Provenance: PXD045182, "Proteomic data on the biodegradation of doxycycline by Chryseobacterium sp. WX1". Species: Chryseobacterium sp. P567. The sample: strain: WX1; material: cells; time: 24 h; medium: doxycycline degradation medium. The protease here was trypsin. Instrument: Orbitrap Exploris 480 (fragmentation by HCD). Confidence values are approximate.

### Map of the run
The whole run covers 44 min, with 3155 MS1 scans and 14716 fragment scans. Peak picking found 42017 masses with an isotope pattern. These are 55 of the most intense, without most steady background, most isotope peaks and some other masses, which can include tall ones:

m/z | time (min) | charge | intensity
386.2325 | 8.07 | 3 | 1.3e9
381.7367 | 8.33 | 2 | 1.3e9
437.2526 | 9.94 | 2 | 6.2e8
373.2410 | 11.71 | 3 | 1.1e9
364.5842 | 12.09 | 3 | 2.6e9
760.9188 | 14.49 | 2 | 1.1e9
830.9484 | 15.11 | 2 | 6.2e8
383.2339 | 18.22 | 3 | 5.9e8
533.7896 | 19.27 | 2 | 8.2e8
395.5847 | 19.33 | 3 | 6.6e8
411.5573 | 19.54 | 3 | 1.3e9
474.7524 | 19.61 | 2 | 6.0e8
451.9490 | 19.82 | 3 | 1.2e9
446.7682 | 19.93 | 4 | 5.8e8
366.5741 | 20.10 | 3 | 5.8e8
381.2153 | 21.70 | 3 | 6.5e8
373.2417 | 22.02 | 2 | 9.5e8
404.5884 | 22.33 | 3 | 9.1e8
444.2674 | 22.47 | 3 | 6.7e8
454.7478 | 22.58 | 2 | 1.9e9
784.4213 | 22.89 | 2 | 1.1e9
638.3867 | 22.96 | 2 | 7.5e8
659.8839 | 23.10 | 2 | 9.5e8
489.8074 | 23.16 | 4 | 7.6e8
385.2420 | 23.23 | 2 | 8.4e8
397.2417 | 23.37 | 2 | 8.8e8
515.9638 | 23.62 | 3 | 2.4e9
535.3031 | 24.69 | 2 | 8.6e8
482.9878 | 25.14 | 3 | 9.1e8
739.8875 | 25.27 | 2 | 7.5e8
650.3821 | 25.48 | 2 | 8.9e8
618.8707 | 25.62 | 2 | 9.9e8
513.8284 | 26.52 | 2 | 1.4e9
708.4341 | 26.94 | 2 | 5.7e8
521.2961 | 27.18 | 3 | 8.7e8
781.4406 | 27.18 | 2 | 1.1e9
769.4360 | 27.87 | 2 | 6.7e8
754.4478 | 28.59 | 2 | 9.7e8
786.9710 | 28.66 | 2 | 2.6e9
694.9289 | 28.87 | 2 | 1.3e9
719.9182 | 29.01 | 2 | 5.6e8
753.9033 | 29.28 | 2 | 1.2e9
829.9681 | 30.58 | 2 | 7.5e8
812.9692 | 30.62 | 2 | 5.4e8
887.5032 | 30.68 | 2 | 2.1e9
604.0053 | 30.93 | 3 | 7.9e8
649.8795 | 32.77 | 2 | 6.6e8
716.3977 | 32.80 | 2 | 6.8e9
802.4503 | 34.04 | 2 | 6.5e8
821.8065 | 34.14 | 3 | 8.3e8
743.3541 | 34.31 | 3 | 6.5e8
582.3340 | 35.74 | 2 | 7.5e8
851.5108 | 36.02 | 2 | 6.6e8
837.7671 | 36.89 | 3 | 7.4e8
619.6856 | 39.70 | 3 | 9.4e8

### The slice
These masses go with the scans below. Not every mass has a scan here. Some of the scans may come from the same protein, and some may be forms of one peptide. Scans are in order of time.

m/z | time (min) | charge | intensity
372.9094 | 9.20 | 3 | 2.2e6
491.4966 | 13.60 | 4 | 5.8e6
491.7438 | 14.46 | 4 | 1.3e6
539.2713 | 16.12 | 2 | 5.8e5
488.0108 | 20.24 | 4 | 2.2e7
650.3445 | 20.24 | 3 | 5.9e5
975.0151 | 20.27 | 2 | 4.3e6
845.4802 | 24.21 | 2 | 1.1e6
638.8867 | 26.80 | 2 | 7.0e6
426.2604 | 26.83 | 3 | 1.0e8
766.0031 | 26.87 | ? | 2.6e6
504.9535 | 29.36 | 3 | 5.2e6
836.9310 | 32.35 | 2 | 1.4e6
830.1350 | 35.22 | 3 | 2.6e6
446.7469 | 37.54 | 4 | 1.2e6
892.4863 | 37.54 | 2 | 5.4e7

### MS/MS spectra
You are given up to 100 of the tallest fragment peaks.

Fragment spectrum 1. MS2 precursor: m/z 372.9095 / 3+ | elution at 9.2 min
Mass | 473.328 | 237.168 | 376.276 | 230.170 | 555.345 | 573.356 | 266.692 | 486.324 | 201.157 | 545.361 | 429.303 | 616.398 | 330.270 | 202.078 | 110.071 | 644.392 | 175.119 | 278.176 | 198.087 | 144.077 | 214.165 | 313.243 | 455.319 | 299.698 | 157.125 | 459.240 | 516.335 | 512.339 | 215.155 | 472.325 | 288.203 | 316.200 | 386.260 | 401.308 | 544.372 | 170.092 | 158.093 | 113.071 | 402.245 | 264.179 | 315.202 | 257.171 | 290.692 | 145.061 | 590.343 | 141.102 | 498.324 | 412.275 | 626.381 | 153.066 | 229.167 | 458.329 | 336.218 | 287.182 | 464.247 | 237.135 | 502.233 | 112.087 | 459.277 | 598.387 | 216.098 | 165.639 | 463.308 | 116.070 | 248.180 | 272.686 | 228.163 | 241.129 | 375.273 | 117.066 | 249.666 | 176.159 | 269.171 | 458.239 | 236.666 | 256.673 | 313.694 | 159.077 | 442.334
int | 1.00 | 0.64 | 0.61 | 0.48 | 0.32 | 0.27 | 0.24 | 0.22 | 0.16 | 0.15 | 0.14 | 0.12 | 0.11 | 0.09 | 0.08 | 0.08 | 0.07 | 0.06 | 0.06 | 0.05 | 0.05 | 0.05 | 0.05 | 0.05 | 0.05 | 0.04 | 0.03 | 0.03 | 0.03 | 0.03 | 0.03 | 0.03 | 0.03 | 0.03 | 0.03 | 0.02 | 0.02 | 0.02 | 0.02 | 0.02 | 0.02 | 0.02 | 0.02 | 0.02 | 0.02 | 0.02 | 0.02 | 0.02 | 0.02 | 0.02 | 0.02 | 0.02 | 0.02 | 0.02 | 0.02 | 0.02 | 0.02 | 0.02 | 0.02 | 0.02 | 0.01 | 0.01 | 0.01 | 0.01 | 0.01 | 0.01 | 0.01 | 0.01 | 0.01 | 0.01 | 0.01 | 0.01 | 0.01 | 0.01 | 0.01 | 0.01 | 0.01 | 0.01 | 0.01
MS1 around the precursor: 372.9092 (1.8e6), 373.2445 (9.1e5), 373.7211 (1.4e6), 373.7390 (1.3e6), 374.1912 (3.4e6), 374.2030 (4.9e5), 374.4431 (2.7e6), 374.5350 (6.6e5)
Matched peaks: {"y1": 376.276, "y2": 473.328, "y2²⁺": 237.168, "y3²⁺": 272.686, "y4²⁺": 316.200, "b2": 429.303, "b2²⁺": 215.155, "b3": 486.324, "b4": 573.356, "b4²⁺": 287.182, "b5": 644.392, "y2-H2O": 455.319, "b2-NH3": 412.275, "b4-H2O": 555.345, "b4-H2O²⁺": 278.176, "b5-H2O": 626.381, "b5-H2O²⁺": 313.694, "a1": 330.270, "a2": 401.308, "a3": 458.329, "a4": 545.361, "a5": 616.398, "int(GS-CO)": 117.066, "int(GS)": 145.061, "int(SA)": 159.077, "int(AGS-H2O)": 198.087, "int(AGS)": 216.098, "cleaved tag": 230.170}
Candidate: K[TMT6plex]AGSAPK[TMT6plex] (low)
Protein: Large ribosomal subunit protein uL3 (rplC, A0A411DNP4, Chryseobacterium indologenes), if the peptide is right

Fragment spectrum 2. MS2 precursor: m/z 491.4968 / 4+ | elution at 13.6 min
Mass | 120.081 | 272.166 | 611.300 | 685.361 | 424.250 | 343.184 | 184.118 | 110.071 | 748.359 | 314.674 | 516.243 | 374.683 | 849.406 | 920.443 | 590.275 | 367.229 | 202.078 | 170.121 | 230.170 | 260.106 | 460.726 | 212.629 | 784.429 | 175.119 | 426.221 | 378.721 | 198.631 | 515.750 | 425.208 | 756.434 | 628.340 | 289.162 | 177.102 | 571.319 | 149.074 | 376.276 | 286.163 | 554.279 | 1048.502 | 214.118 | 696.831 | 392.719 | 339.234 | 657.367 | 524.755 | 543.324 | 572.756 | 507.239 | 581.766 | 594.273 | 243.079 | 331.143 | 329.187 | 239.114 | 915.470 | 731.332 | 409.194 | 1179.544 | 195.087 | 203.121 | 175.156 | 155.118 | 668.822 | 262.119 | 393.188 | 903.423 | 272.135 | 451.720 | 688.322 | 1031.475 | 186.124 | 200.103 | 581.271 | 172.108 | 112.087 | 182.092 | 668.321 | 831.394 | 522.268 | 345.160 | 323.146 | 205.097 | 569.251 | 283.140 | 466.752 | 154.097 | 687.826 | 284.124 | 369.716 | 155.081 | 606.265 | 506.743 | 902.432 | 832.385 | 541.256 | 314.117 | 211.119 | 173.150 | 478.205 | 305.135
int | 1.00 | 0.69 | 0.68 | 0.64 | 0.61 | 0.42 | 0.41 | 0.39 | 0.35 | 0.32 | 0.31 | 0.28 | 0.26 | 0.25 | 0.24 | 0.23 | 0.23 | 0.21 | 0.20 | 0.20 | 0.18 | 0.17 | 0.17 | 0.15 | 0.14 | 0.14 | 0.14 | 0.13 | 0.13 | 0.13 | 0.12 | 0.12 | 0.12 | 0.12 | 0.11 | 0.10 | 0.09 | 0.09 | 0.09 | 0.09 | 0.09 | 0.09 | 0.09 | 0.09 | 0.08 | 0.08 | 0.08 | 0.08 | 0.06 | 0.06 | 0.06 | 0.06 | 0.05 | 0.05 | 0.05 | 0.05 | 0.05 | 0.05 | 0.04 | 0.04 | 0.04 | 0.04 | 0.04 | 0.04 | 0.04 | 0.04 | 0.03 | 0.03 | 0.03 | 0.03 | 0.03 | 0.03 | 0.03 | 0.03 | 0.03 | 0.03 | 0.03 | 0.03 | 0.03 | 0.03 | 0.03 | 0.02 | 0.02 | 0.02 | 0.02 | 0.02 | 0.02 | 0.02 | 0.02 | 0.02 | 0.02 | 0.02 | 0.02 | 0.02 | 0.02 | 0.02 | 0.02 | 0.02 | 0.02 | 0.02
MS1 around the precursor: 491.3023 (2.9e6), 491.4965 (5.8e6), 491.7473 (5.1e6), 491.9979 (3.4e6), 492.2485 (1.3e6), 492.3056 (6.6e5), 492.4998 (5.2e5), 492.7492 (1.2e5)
Matched peaks: {"y1": 175.119, "y2": 289.162, "y3": 426.221, "y4": 554.279, "y5": 611.300, "y6": 748.359, "y6²⁺": 374.683, "y7": 849.406, "y7²⁺": 425.208, "y8": 920.443, "y8²⁺": 460.726, "y9": 1048.502, "y9²⁺": 524.755, "y10": 1179.544, "y10²⁺": 590.275, "y12²⁺": 668.321, "y13²⁺": 696.831, "b1": 367.229, "b1²⁺": 184.118, "b2": 424.250, "b2²⁺": 212.629, "b3": 571.319, "b3²⁺": 286.163, "b4": 628.340, "b4²⁺": 314.674, "b5": 685.361, "b5²⁺": 343.184, "b6": 784.429, "b6²⁺": 392.719, "b7": 915.470, "b8²⁺": 522.268, "y2-NH3": 272.135, "y3-NH3": 409.194, "y5-NH3": 594.273, "y6-NH3": 731.332, "y7-H2O": 831.394, "y7-NH3": 832.385, "y8-H2O": 902.432, "y8-NH3": 903.423, "y8-H2O²⁺": 451.720, "y9-NH3": 1031.475, "y9-H2O²⁺": 515.750, "y9-NH3²⁺": 516.243, "y10-H2O²⁺": 581.271, "y10-NH3²⁺": 581.766, "y13-H2O²⁺": 687.826, "y13-NH3²⁺": 688.322, "a1": 339.234, "a3": 543.324, "a5": 657.367, "a6": 756.434, "int(QA-CO)": 172.108, "int(GF-CO)": 177.102, "int(HG)": 195.087, "int(QA)": 200.103, "int(GF)": 205.097, "int(TH-CO)": 211.119, "int(GGV)": 214.118, "int(TH)": 239.114, "int(MQ)": 260.106, "int(GFG)": 262.119, "int(HGQ)": 323.146, "int(MQA)": 331.143, "int(GGVM)": 345.160, "Imm-H": 110.071, "Imm-R-NH3": 112.087, "Imm-F": 120.081, "cleaved tag": 230.170, "y12²⁺ iso1": 668.822}
Candidate: [TMT6plex]-HGFGGVMQATHGQHNR (very high)
Protein: Large ribosomal subunit protein uL3 (rplC, A0A411DNP4, Chryseobacterium indologenes)

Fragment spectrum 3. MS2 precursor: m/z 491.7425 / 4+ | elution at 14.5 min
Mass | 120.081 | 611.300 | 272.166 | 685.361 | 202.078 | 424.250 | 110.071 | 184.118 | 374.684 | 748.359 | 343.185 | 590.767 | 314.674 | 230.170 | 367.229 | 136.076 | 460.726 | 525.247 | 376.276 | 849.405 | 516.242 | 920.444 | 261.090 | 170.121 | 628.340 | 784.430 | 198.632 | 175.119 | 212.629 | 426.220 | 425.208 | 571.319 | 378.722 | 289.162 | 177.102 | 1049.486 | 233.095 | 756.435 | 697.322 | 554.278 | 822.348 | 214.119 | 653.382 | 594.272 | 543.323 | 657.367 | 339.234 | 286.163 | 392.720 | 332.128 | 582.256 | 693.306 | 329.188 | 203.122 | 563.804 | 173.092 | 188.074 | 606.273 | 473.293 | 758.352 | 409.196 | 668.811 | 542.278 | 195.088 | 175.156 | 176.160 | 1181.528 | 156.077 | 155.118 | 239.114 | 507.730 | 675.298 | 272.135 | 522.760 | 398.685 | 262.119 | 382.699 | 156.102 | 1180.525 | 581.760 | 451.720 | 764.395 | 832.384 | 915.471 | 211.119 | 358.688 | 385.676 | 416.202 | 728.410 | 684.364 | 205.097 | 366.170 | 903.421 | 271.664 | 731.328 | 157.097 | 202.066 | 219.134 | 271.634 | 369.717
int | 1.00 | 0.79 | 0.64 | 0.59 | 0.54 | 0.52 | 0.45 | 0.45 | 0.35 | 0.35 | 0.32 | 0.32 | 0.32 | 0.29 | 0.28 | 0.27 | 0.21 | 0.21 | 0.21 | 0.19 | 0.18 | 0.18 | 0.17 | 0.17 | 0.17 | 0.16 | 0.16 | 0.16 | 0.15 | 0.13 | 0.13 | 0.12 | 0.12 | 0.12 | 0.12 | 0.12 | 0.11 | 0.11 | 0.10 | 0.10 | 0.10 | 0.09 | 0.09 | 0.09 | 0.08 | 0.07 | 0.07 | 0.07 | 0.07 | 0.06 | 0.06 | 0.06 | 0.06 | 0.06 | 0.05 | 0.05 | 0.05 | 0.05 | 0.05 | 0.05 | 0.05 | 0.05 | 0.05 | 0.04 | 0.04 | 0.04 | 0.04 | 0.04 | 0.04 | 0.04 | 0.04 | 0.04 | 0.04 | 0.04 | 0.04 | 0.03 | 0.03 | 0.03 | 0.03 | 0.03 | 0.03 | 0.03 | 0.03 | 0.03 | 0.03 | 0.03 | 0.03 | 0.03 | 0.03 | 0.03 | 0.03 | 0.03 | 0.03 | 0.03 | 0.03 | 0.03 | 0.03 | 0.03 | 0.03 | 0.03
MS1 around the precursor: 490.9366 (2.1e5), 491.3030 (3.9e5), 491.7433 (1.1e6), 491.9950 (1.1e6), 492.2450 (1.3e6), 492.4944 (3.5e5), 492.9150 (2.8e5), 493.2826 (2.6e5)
Against scan 2, this peptide measures about 0.98 Da heavier. The peaks in common include that scan's y4, y5, y6, y6²⁺, y7, y7²⁺, y8 and y8²⁺. Moved by the same mass, divided by the ion's charge: that scan's b8²⁺ to 522.760, y9 to 1049.486, y9²⁺ to 525.247, y10 to 1180.525, y10²⁺ to 590.767.
Matched peaks: {"y1": 175.119, "y2": 289.162, "y3": 426.220, "y4": 554.278, "y5": 611.300, "y6": 748.359, "y6²⁺": 374.684, "y7": 849.405, "y7²⁺": 425.208, "y8": 920.444, "y8²⁺": 460.726, "y9": 1049.486, "y9²⁺": 525.247, "y10": 1180.525, "y10²⁺": 590.767, "y12²⁺": 668.811, "y13²⁺": 697.322, "b1": 367.229, "b1²⁺": 184.118, "b2": 424.250, "b2²⁺": 212.629, "b3": 571.319, "b3²⁺": 286.163, "b4": 628.340, "b4²⁺": 314.674, "b5": 685.361, "b5²⁺": 343.185, "b6": 784.430, "b6²⁺": 392.720, "b7": 915.471, "b8²⁺": 522.760, "y2-NH3": 272.135, "y3-NH3": 409.196, "y5-NH3": 594.272, "y6-NH3": 731.328, "y6-NH3²⁺": 366.170, "y7-NH3": 832.384, "y7-H2O²⁺": 416.202, "y8-NH3": 903.421, "y8-H2O²⁺": 451.720, "y9-H2O²⁺": 516.242, "y10-H2O²⁺": 581.760, "y10-NH3²⁺": 582.256, "a1": 339.234, "a3": 543.323, "a5": 657.367, "a6": 756.435, "int(GV)": 157.097, "int(AT)": 173.092, "int(GF-CO)": 177.102, "int(HG)": 195.088, "int(GF)": 205.097, "int(TH-CO)": 211.119, "int(GGV)": 214.119, "int(MQ[Deamidated]-CO)": 233.095, "int(TH)": 239.114, "int(MQ[Deamidated])": 261.090, "int(GFG)": 262.119, "int(MQ[Deamidated]A)": 332.128, "Imm-H": 110.071, "Imm-F": 120.081, "cleaved tag": 230.170, "y10 iso1": 1181.528}
Candidate: [TMT6plex]-HGFGGVMQ[Deamidated]ATHGQHNR (very high)
Protein: Large ribosomal subunit protein uL3 (rplC, A0A411DNP4, Chryseobacterium indologenes)

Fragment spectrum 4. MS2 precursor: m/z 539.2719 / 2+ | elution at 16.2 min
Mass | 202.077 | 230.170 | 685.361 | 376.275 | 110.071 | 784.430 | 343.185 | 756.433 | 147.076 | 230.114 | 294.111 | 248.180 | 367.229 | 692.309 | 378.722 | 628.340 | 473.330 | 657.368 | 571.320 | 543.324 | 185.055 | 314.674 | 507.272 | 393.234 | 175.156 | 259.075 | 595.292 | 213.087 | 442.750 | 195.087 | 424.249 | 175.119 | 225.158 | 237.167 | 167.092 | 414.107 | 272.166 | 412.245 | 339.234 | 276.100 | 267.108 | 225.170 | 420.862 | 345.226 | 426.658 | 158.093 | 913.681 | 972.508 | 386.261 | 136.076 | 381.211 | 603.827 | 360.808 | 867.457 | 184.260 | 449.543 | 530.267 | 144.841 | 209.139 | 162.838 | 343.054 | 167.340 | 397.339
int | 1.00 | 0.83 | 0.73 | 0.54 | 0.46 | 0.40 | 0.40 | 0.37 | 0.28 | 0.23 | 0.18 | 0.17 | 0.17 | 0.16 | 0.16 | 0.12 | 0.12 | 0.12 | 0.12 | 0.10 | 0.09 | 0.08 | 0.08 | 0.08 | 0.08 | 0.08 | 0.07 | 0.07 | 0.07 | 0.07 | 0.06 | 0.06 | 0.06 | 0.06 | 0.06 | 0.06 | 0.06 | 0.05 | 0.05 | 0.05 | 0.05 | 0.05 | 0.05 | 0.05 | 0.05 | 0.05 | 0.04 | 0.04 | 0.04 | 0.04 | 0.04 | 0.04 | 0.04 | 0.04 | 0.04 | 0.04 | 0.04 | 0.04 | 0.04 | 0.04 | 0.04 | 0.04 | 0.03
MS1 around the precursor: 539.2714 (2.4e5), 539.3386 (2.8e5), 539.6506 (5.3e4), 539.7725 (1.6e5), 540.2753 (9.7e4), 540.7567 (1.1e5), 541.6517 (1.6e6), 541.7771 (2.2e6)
Relative to scan 2, the neutral mass is about 885.43 Da lighter. Shared peaks include that scan's b1, b2, b3, b4, b4²⁺, b5, b5²⁺ and b6. Shifted by that mass: scan 2's y10 to 294.111 (y2 here).
Matched peaks: {"y1": 147.076, "y2": 294.111, "b1": 367.229, "b2": 424.249, "b3": 571.320, "b4": 628.340, "b4²⁺": 314.674, "b5": 685.361, "b5²⁺": 343.185, "b6": 784.430, "y2-CH4SO": 230.114, "y2-H2O": 276.100, "a1": 339.234, "a3": 543.324, "a5": 657.368, "a6": 756.433, "prec-CH4SO²⁺": 507.272, "prec-H2O²⁺": 530.267, "Imm-H": 110.071, "cleaved tag": 230.170}
Candidate: [TMT6plex]-HGFGGVM[Oxidation]Q (very high)
Protein: Large ribosomal subunit protein uL3 (rplC, A0A411DNP4, Chryseobacterium indologenes)

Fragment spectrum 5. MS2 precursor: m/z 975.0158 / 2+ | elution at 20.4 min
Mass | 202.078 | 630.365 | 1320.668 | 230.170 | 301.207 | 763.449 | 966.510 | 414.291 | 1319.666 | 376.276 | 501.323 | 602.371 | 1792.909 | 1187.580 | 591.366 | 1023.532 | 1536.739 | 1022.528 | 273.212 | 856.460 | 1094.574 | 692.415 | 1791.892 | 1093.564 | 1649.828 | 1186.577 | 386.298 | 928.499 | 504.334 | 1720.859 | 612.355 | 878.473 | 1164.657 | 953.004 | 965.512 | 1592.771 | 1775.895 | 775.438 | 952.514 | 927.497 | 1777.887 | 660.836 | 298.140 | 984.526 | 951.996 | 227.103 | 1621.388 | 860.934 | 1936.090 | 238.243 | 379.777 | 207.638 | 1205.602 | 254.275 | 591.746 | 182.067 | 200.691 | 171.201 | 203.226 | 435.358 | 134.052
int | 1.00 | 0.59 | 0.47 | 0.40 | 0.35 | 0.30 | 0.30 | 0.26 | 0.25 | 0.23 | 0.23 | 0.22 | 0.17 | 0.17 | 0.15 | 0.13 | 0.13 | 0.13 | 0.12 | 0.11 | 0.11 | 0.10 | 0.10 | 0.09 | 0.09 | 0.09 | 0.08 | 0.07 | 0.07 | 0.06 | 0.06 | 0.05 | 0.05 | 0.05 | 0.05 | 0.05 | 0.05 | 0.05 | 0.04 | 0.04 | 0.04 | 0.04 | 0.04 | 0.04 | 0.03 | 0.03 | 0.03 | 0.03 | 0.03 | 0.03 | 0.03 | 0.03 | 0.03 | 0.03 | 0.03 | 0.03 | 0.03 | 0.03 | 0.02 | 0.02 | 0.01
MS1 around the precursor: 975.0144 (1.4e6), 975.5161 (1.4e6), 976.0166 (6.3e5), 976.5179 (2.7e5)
Matched peaks: {"y1": 376.276, "y2": 504.334, "y3": 591.366, "y4": 692.415, "y5": 763.449, "y6": 878.473, "y7": 965.512, "y8": 1022.528, "y9": 1093.564, "y11": 1319.666, "b1": 301.207, "b2": 414.291, "b3": 501.323, "b4": 630.365, "b6": 856.460, "b7": 927.497, "b8": 984.526, "b10": 1186.577, "b4-H2O": 612.355, "a1": 273.212, "a2": 386.298, "a4": 602.371, "prec-NH3²⁺": 966.510, "int(EP)": 227.103, "int(PEA)": 298.140, "cleaved tag": 230.170, "y8 iso1": 1023.532, "y9 iso1": 1094.574}
Candidate: [TMT6plex]-ALSEPEAGSDATSQK[TMT6plex] (very high)
Protein: Cyclohex-1-ene-1-carbonyl-CoA dehydrogenase (EU348_08455, A0A411DLF9, Chryseobacterium indologenes)

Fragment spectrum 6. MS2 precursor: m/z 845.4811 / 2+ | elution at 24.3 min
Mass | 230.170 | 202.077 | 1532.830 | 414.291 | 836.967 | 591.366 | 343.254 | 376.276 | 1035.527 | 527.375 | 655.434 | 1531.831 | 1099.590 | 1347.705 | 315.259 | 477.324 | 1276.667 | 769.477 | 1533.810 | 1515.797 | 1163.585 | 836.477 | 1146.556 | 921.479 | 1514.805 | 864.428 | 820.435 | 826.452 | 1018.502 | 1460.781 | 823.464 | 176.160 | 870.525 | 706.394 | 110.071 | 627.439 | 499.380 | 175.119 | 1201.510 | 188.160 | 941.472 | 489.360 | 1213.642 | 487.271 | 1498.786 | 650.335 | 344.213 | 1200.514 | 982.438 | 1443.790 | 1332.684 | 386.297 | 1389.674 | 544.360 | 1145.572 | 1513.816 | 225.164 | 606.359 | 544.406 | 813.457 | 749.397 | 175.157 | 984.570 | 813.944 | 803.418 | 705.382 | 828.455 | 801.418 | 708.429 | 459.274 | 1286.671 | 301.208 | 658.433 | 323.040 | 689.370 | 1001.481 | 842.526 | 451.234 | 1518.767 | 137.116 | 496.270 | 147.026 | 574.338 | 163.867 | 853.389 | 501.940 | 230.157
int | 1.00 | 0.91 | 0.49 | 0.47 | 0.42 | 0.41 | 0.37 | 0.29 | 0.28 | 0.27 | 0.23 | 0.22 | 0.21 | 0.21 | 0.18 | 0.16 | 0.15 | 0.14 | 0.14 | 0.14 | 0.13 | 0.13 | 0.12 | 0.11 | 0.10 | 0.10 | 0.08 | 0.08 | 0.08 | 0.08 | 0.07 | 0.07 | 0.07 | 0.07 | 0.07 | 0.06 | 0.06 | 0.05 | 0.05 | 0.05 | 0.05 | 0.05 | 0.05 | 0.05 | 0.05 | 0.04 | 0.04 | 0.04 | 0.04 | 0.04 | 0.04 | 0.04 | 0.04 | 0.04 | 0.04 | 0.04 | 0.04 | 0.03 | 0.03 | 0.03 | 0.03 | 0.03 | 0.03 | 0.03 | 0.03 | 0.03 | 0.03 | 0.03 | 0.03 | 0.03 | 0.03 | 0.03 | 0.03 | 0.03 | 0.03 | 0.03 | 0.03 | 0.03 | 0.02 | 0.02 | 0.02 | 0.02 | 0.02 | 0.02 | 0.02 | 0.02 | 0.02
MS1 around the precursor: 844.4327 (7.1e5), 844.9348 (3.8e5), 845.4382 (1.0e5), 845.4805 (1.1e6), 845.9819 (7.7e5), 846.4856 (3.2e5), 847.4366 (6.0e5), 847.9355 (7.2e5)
Matched peaks: {"y1": 376.276, "y2": 477.324, "y3": 591.366, "y4": 706.394, "y5": 820.435, "y6": 921.479, "y7": 1035.527, "y8": 1163.585, "y9": 1276.667, "y10": 1347.705, "b1": 343.254, "b2": 414.291, "b3": 527.375, "b4": 655.434, "b5": 769.477, "b6": 870.525, "b7": 984.570, "b8": 1099.590, "b9": 1213.642, "y3-NH3": 574.338, "y4-NH3": 689.370, "y7-NH3": 1018.502, "y8-H2O": 1145.572, "y8-NH3": 1146.556, "a1": 315.259, "a2": 386.297, "a3": 499.380, "a4": 627.439, "a6": 842.526, "prec-H2O²⁺": 836.477, "prec-NH3²⁺": 836.967, "cleaved tag": 230.170}
Candidate: [TMT6plex]-LALQNTNDNTK[TMT6plex] (very high)
Protein: non-specific protein-tyrosine kinase (EU348_16755, A0A411DQV5, Chryseobacterium indologenes)

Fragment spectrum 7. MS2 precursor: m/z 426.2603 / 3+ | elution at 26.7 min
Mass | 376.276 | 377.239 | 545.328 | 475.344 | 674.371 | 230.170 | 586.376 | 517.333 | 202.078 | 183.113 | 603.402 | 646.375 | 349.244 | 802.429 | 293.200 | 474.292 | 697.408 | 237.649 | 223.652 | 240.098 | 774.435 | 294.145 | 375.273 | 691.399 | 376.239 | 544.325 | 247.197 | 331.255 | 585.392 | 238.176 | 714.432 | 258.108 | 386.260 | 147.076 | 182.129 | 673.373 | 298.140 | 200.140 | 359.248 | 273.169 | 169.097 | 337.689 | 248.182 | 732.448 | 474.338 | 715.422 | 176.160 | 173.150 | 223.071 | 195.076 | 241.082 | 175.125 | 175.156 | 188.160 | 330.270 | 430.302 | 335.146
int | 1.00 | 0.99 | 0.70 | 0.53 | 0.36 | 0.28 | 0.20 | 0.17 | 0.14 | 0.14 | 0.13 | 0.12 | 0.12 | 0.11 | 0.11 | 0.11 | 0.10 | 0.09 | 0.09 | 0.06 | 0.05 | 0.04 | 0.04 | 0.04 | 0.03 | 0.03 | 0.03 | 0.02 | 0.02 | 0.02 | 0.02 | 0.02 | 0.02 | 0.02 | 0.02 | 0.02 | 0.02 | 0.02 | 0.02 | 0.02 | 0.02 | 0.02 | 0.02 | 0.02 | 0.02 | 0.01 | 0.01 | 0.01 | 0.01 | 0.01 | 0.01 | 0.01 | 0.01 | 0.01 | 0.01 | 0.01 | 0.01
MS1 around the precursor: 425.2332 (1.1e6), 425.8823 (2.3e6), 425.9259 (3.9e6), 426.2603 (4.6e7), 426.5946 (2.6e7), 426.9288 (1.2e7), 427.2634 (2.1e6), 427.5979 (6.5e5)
Matched peaks: {"y1": 376.276, "y2": 475.344, "y2²⁺": 238.176, "y3": 603.402, "y4": 732.448, "b1": 377.239, "b2": 474.292, "b3": 545.328, "b4": 674.371, "b5": 802.429, "y1-NH3": 359.248, "y3-H2O": 585.392, "y3-NH3": 586.376, "y4-H2O": 714.432, "y4-NH3": 715.422, "a1": 349.244, "a3": 517.333, "a4": 646.375, "a5": 774.435, "int(PA)": 169.097, "int(EQ-H2O)": 240.098, "int(EQ)": 258.108, "int(PAE)": 298.140, "cleaved tag": 230.170}
Candidate: [TMT6plex]-FPAEQVK[TMT6plex] (very high)
Protein: Cyclohex-1-ene-1-carbonyl-CoA dehydrogenase (EU348_08455, A0A411DLF9, Chryseobacterium indologenes)

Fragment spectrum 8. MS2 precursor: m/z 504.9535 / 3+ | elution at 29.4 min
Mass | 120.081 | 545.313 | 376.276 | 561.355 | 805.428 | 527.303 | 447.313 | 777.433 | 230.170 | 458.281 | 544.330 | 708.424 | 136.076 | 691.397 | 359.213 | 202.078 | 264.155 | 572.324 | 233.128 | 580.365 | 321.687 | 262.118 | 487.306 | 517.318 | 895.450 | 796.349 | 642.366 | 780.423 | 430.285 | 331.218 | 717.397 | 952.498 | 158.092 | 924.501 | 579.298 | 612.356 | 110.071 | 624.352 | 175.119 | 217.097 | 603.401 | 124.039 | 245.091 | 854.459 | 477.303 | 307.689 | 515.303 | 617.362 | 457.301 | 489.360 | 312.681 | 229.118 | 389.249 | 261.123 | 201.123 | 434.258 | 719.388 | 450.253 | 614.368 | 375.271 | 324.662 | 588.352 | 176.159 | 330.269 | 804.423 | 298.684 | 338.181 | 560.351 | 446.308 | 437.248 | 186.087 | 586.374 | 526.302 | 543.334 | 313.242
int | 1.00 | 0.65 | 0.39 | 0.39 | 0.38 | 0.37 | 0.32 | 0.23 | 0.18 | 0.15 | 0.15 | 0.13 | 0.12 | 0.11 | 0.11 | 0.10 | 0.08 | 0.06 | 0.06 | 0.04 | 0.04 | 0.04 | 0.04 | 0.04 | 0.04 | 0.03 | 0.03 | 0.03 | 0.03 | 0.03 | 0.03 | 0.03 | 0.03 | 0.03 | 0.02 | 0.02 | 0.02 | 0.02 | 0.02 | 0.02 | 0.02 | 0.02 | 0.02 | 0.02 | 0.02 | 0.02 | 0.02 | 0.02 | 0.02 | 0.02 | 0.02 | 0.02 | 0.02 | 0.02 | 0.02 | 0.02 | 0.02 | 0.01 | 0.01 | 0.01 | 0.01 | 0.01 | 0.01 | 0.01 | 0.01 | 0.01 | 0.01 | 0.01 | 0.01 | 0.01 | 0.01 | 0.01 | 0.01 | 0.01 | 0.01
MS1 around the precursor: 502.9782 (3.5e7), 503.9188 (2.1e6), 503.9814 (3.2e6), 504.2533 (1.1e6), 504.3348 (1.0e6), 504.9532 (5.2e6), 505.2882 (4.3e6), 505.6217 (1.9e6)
Matched peaks: {"y1": 376.276, "y2": 447.313, "y3": 561.355, "y4": 708.424, "b1": 359.213, "b2": 458.281, "b3": 545.313, "b4": 642.366, "b5": 805.428, "b6": 952.498, "y3-NH3": 544.330, "y4-NH3": 691.397, "y5-NH3": 854.459, "b3-H2O": 527.303, "b4-H2O": 624.352, "a1": 331.218, "a2": 430.285, "a3": 517.318, "a4": 614.368, "a5": 777.433, "a6": 924.501, "int(NA-CO)": 158.092, "int(NA)": 186.087, "int(PY-CO)": 233.128, "int(PY)": 261.123, "int(FN)": 262.118, "Imm-F": 120.081, "Imm-Y": 136.076, "cleaved tag": 230.170}
Candidate: [TMT6plex]-EVSPYFNAK[TMT6plex] (very high)
Protein: Replication restart protein PriA (priA, A0AAD1DY59, Chryseobacterium indologenes)

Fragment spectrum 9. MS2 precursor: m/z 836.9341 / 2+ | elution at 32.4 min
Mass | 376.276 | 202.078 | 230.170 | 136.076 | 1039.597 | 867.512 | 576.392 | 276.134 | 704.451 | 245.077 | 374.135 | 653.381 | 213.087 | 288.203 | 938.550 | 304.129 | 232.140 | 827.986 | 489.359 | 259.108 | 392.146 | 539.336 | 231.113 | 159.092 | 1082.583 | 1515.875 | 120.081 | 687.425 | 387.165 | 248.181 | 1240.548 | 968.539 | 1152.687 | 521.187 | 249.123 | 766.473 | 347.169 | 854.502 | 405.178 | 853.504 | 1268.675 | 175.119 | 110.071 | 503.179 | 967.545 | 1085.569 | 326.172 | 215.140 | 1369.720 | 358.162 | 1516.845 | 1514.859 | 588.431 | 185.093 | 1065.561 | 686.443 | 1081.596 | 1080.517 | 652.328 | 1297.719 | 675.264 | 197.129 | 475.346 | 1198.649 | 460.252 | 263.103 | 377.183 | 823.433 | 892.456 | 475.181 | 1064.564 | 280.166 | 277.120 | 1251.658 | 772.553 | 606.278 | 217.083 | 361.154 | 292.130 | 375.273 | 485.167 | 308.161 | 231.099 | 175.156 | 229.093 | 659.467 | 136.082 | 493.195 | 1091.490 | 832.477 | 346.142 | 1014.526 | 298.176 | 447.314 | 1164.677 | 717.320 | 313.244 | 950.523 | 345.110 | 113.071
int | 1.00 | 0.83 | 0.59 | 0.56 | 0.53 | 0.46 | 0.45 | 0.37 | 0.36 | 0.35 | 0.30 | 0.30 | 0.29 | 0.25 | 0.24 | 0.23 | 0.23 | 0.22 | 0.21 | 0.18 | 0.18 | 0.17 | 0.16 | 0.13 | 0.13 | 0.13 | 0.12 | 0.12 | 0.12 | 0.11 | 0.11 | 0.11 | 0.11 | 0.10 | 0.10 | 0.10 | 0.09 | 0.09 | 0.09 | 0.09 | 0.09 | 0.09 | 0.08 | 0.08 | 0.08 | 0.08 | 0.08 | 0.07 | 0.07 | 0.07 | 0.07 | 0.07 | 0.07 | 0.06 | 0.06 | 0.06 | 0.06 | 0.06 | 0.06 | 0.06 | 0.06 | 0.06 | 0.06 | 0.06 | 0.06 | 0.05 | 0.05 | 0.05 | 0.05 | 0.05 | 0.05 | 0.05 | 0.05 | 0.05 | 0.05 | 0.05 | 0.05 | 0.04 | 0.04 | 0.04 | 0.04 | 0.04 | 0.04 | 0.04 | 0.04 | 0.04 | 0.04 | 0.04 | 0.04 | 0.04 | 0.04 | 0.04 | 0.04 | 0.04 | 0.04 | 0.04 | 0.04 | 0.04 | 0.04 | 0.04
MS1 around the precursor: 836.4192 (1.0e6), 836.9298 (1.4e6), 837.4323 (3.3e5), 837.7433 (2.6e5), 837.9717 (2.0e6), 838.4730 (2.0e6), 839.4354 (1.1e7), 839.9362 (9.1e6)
Matched peaks: {"y1": 376.276, "y2": 489.359, "y3": 576.392, "y4": 704.451, "y5": 867.512, "y6": 938.550, "y7": 1039.597, "y8": 1152.687, "b2": 277.120, "b3": 392.146, "b4": 521.187, "y4-H2O": 686.443, "y4-NH3": 687.425, "b2-H2O": 259.108, "b3-H2O": 374.135, "b4-H2O": 503.179, "a2": 249.123, "a4": 493.195, "int(DEI)": 358.162, "Imm-F": 120.081, "Imm-Y": 136.076, "cleaved tag": 230.170}
Candidate: EFDEITAYQSIK[TMT6plex] (very high)
Protein: Replication restart protein PriA (priA, A0AAD1DY59, Chryseobacterium indologenes)

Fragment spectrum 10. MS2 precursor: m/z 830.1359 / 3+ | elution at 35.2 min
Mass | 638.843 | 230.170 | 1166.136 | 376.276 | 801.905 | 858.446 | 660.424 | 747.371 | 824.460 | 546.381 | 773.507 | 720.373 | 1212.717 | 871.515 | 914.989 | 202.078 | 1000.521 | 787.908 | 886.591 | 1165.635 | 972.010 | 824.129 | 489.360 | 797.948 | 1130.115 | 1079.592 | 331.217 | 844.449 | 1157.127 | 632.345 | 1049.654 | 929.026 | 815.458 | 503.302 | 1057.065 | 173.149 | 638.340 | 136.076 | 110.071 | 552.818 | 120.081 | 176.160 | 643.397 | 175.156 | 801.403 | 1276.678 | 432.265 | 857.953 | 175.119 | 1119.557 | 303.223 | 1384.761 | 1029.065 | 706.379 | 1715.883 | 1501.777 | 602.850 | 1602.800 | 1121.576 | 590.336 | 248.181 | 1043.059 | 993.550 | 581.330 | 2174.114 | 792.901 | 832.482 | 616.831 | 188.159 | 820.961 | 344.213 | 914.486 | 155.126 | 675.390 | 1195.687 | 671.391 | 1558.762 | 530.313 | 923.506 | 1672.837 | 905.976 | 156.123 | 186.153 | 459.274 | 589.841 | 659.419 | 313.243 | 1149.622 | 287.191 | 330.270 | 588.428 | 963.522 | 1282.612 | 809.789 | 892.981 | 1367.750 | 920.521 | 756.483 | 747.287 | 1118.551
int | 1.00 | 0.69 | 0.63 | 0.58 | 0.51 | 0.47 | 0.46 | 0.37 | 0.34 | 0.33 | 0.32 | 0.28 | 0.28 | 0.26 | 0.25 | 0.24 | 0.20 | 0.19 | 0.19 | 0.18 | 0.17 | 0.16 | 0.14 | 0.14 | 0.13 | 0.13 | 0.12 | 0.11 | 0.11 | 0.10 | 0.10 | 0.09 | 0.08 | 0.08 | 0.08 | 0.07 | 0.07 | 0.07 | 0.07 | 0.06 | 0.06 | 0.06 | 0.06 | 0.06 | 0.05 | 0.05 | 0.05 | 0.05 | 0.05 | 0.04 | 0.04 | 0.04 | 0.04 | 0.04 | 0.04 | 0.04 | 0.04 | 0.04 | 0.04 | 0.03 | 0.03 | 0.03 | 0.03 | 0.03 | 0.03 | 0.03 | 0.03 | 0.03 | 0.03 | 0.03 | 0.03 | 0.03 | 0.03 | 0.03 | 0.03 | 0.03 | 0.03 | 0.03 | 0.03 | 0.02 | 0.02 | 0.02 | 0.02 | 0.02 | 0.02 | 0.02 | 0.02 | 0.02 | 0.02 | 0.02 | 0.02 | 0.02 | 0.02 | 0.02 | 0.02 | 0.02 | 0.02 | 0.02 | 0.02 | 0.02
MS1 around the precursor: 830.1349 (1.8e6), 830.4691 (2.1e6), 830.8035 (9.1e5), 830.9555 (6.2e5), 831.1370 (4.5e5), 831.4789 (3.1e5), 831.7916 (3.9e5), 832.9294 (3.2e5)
Matched peaks: {"y1": 376.276, "y2": 489.360, "y3": 546.381, "y4": 660.424, "y5": 773.507, "y6": 886.591, "y7": 1049.654, "y8": 1212.717, "y10": 1384.761, "y11²⁺": 871.515, "y12²⁺": 929.026, "y13²⁺": 993.550, "y14²⁺": 1029.065, "y15²⁺": 1079.592, "b1": 331.217, "b2": 432.265, "b3": 503.302, "b4": 632.345, "b5": 747.371, "b6²⁺": 552.818, "b7²⁺": 581.330, "b8": 1276.678, "b8²⁺": 638.843, "b9²⁺": 720.373, "b10": 1602.800, "b10²⁺": 801.905, "b11": 1715.883, "b11²⁺": 858.446, "b12²⁺": 914.989, "b13²⁺": 972.010, "b14²⁺": 1000.521, "b15²⁺": 1057.065, "y4-NH3": 643.397, "y5-NH3": 756.483, "y8-NH3": 1195.687, "y10-NH3": 1367.750, "y12-NH3²⁺": 920.521, "b10-H2O²⁺": 792.901, "b12-H2O²⁺": 905.976, "a1": 303.223, "prec-H2O³⁺": 824.129, "prec-NH3³⁺": 824.460, "int(DK[TMT6plex]G)": 530.313, "Imm-Y": 136.076, "cleaved tag": 230.170}
Candidate: [TMT6plex]-TTAEDK[TMT6plex]GDYYLLNGIK[TMT6plex] (very high)
Protein: Cyclohex-1-ene-1-carbonyl-CoA dehydrogenase (EU348_08455, A0A411DLF9, Chryseobacterium indologenes)

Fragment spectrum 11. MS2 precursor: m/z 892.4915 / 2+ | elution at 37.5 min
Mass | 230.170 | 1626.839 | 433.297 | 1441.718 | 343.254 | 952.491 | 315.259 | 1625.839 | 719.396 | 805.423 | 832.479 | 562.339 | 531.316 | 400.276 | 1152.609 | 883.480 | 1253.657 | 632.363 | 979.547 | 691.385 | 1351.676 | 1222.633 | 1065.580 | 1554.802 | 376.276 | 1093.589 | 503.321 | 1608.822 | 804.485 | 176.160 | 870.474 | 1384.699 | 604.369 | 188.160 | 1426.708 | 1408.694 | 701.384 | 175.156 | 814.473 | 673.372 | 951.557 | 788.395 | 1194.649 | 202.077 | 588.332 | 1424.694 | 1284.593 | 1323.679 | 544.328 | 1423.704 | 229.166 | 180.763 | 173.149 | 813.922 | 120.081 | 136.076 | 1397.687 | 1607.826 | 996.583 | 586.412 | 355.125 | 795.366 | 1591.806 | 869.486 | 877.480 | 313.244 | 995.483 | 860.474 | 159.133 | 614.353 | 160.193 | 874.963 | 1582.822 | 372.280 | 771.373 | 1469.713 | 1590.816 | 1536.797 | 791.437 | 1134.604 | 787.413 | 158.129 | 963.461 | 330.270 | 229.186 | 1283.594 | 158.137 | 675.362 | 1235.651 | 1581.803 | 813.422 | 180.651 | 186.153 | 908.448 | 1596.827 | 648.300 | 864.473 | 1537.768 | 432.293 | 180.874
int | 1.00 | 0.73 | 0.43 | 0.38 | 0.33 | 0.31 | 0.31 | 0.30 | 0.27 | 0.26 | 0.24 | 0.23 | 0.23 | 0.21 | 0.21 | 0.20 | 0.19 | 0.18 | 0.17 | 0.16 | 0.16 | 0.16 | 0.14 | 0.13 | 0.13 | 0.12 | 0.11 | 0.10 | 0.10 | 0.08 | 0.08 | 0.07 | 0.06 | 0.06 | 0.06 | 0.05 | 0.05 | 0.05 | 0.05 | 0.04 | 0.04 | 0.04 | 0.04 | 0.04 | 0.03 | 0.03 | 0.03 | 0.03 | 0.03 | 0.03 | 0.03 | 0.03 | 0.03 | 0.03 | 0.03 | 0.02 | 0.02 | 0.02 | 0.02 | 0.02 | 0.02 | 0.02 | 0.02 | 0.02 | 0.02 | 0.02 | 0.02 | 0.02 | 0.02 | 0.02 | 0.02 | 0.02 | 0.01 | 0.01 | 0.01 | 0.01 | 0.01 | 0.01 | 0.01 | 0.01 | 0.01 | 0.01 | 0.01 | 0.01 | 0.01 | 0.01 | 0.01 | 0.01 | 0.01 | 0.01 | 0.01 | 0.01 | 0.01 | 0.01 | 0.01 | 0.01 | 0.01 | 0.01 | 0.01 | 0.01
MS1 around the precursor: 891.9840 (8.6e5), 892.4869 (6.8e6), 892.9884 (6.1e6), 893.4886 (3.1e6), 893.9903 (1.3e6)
Matched peaks: {"y1": 376.276, "y2": 433.297, "y3": 562.339, "y4": 691.385, "y5": 805.423, "y6": 952.491, "y7": 1065.580, "y8": 1152.609, "y9": 1253.657, "y10": 1384.699, "y11": 1441.718, "b1": 343.254, "b2": 400.276, "b3": 531.316, "b4": 632.363, "b5": 719.396, "b6": 832.479, "b7": 979.547, "b8": 1093.589, "b9": 1222.633, "b10": 1351.676, "b11": 1408.694, "y3-H2O": 544.328, "y4-H2O": 673.372, "y5-H2O": 787.413, "y5-NH3": 788.395, "y8-H2O": 1134.604, "y9-H2O": 1235.651, "y11-H2O": 1423.704, "y11-NH3": 1424.694, "b4-H2O": 614.353, "b5-H2O": 701.384, "b6-H2O": 814.473, "a1": 315.259, "a2": 372.280, "a3": 503.321, "a4": 604.369, "a6": 804.485, "a7": 951.557, "a10": 1323.679, "prec-H2O²⁺": 883.480, "Imm-F": 120.081, "cleaved tag": 230.170}
Candidate: [TMT6plex]-IGMTSLFNEEGK[TMT6plex] (high)
Protein: Large ribosomal subunit protein uL3 (rplC, A0A411DNP4, Chryseobacterium indologenes)

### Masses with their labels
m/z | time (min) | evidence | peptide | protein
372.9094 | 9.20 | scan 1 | K[TMT6plex]AGSAPK[TMT6plex] (uncertain) | rplC, if the peptide is right
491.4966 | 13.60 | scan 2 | [TMT6plex]-HGFGGVMQATHGQHNR | rplC
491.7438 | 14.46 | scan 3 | [TMT6plex]-HGFGGVMQ[Deamidated]ATHGQHNR | rplC
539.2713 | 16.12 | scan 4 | [TMT6plex]-HGFGGVM[Oxidation]Q | rplC
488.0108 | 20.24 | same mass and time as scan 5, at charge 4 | [TMT6plex]-ALSEPEAGSDATSQK[TMT6plex] | Cyclohex-1-ene-1-carbonyl-CoA dehydrogenase (A0A411DLF9)
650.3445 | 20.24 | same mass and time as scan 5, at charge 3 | [TMT6plex]-ALSEPEAGSDATSQK[TMT6plex] | Cyclohex-1-ene-1-carbonyl-CoA dehydrogenase (A0A411DLF9)
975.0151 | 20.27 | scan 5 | [TMT6plex]-ALSEPEAGSDATSQK[TMT6plex] | Cyclohex-1-ene-1-carbonyl-CoA dehydrogenase (A0A411DLF9)
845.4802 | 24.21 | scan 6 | [TMT6plex]-LALQNTNDNTK[TMT6plex] | non-specific protein-tyrosine kinase (A0A411DQV5)
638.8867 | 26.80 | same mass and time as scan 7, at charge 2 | [TMT6plex]-FPAEQVK[TMT6plex] | Cyclohex-1-ene-1-carbonyl-CoA dehydrogenase (A0A411DLF9)
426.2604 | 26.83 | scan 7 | [TMT6plex]-FPAEQVK[TMT6plex] | Cyclohex-1-ene-1-carbonyl-CoA dehydrogenase (A0A411DLF9)
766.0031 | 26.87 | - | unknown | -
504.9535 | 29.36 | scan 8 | [TMT6plex]-EVSPYFNAK[TMT6plex] | priA
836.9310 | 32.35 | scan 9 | EFDEITAYQSIK[TMT6plex] | priA
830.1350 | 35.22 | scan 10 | [TMT6plex]-TTAEDK[TMT6plex]GDYYLLNGIK[TMT6plex] | Cyclohex-1-ene-1-carbonyl-CoA dehydrogenase (A0A411DLF9)
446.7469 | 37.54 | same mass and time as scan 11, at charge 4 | [TMT6plex]-IGMTSLFNEEGK[TMT6plex] | rplC
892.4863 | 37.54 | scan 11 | [TMT6plex]-IGMTSLFNEEGK[TMT6plex] | rplC

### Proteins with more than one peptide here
- Scans 2, 3, 4 and 11: 3 peptides of Large ribosomal subunit protein uL3 (rplC, A0A411DNP4, Chryseobacterium indologenes). These scans cover residues 9-20 and 125-140 of its 208 residues. Scan 1 may belong here too.
- Scans 5, 7 and 10: 3 peptides of Cyclohex-1-ene-1-carbonyl-CoA dehydrogenase (EU348_08455, A0A411DLF9, Chryseobacterium indologenes). These scans cover residues 37-43 and 124-154 of its 379 residues.
- Scans 8 and 9: 2 peptides of Replication restart protein PriA (priA, A0AAD1DY59, Chryseobacterium indologenes). These scans cover residues 412-420 and 797-808 of its 815 residues.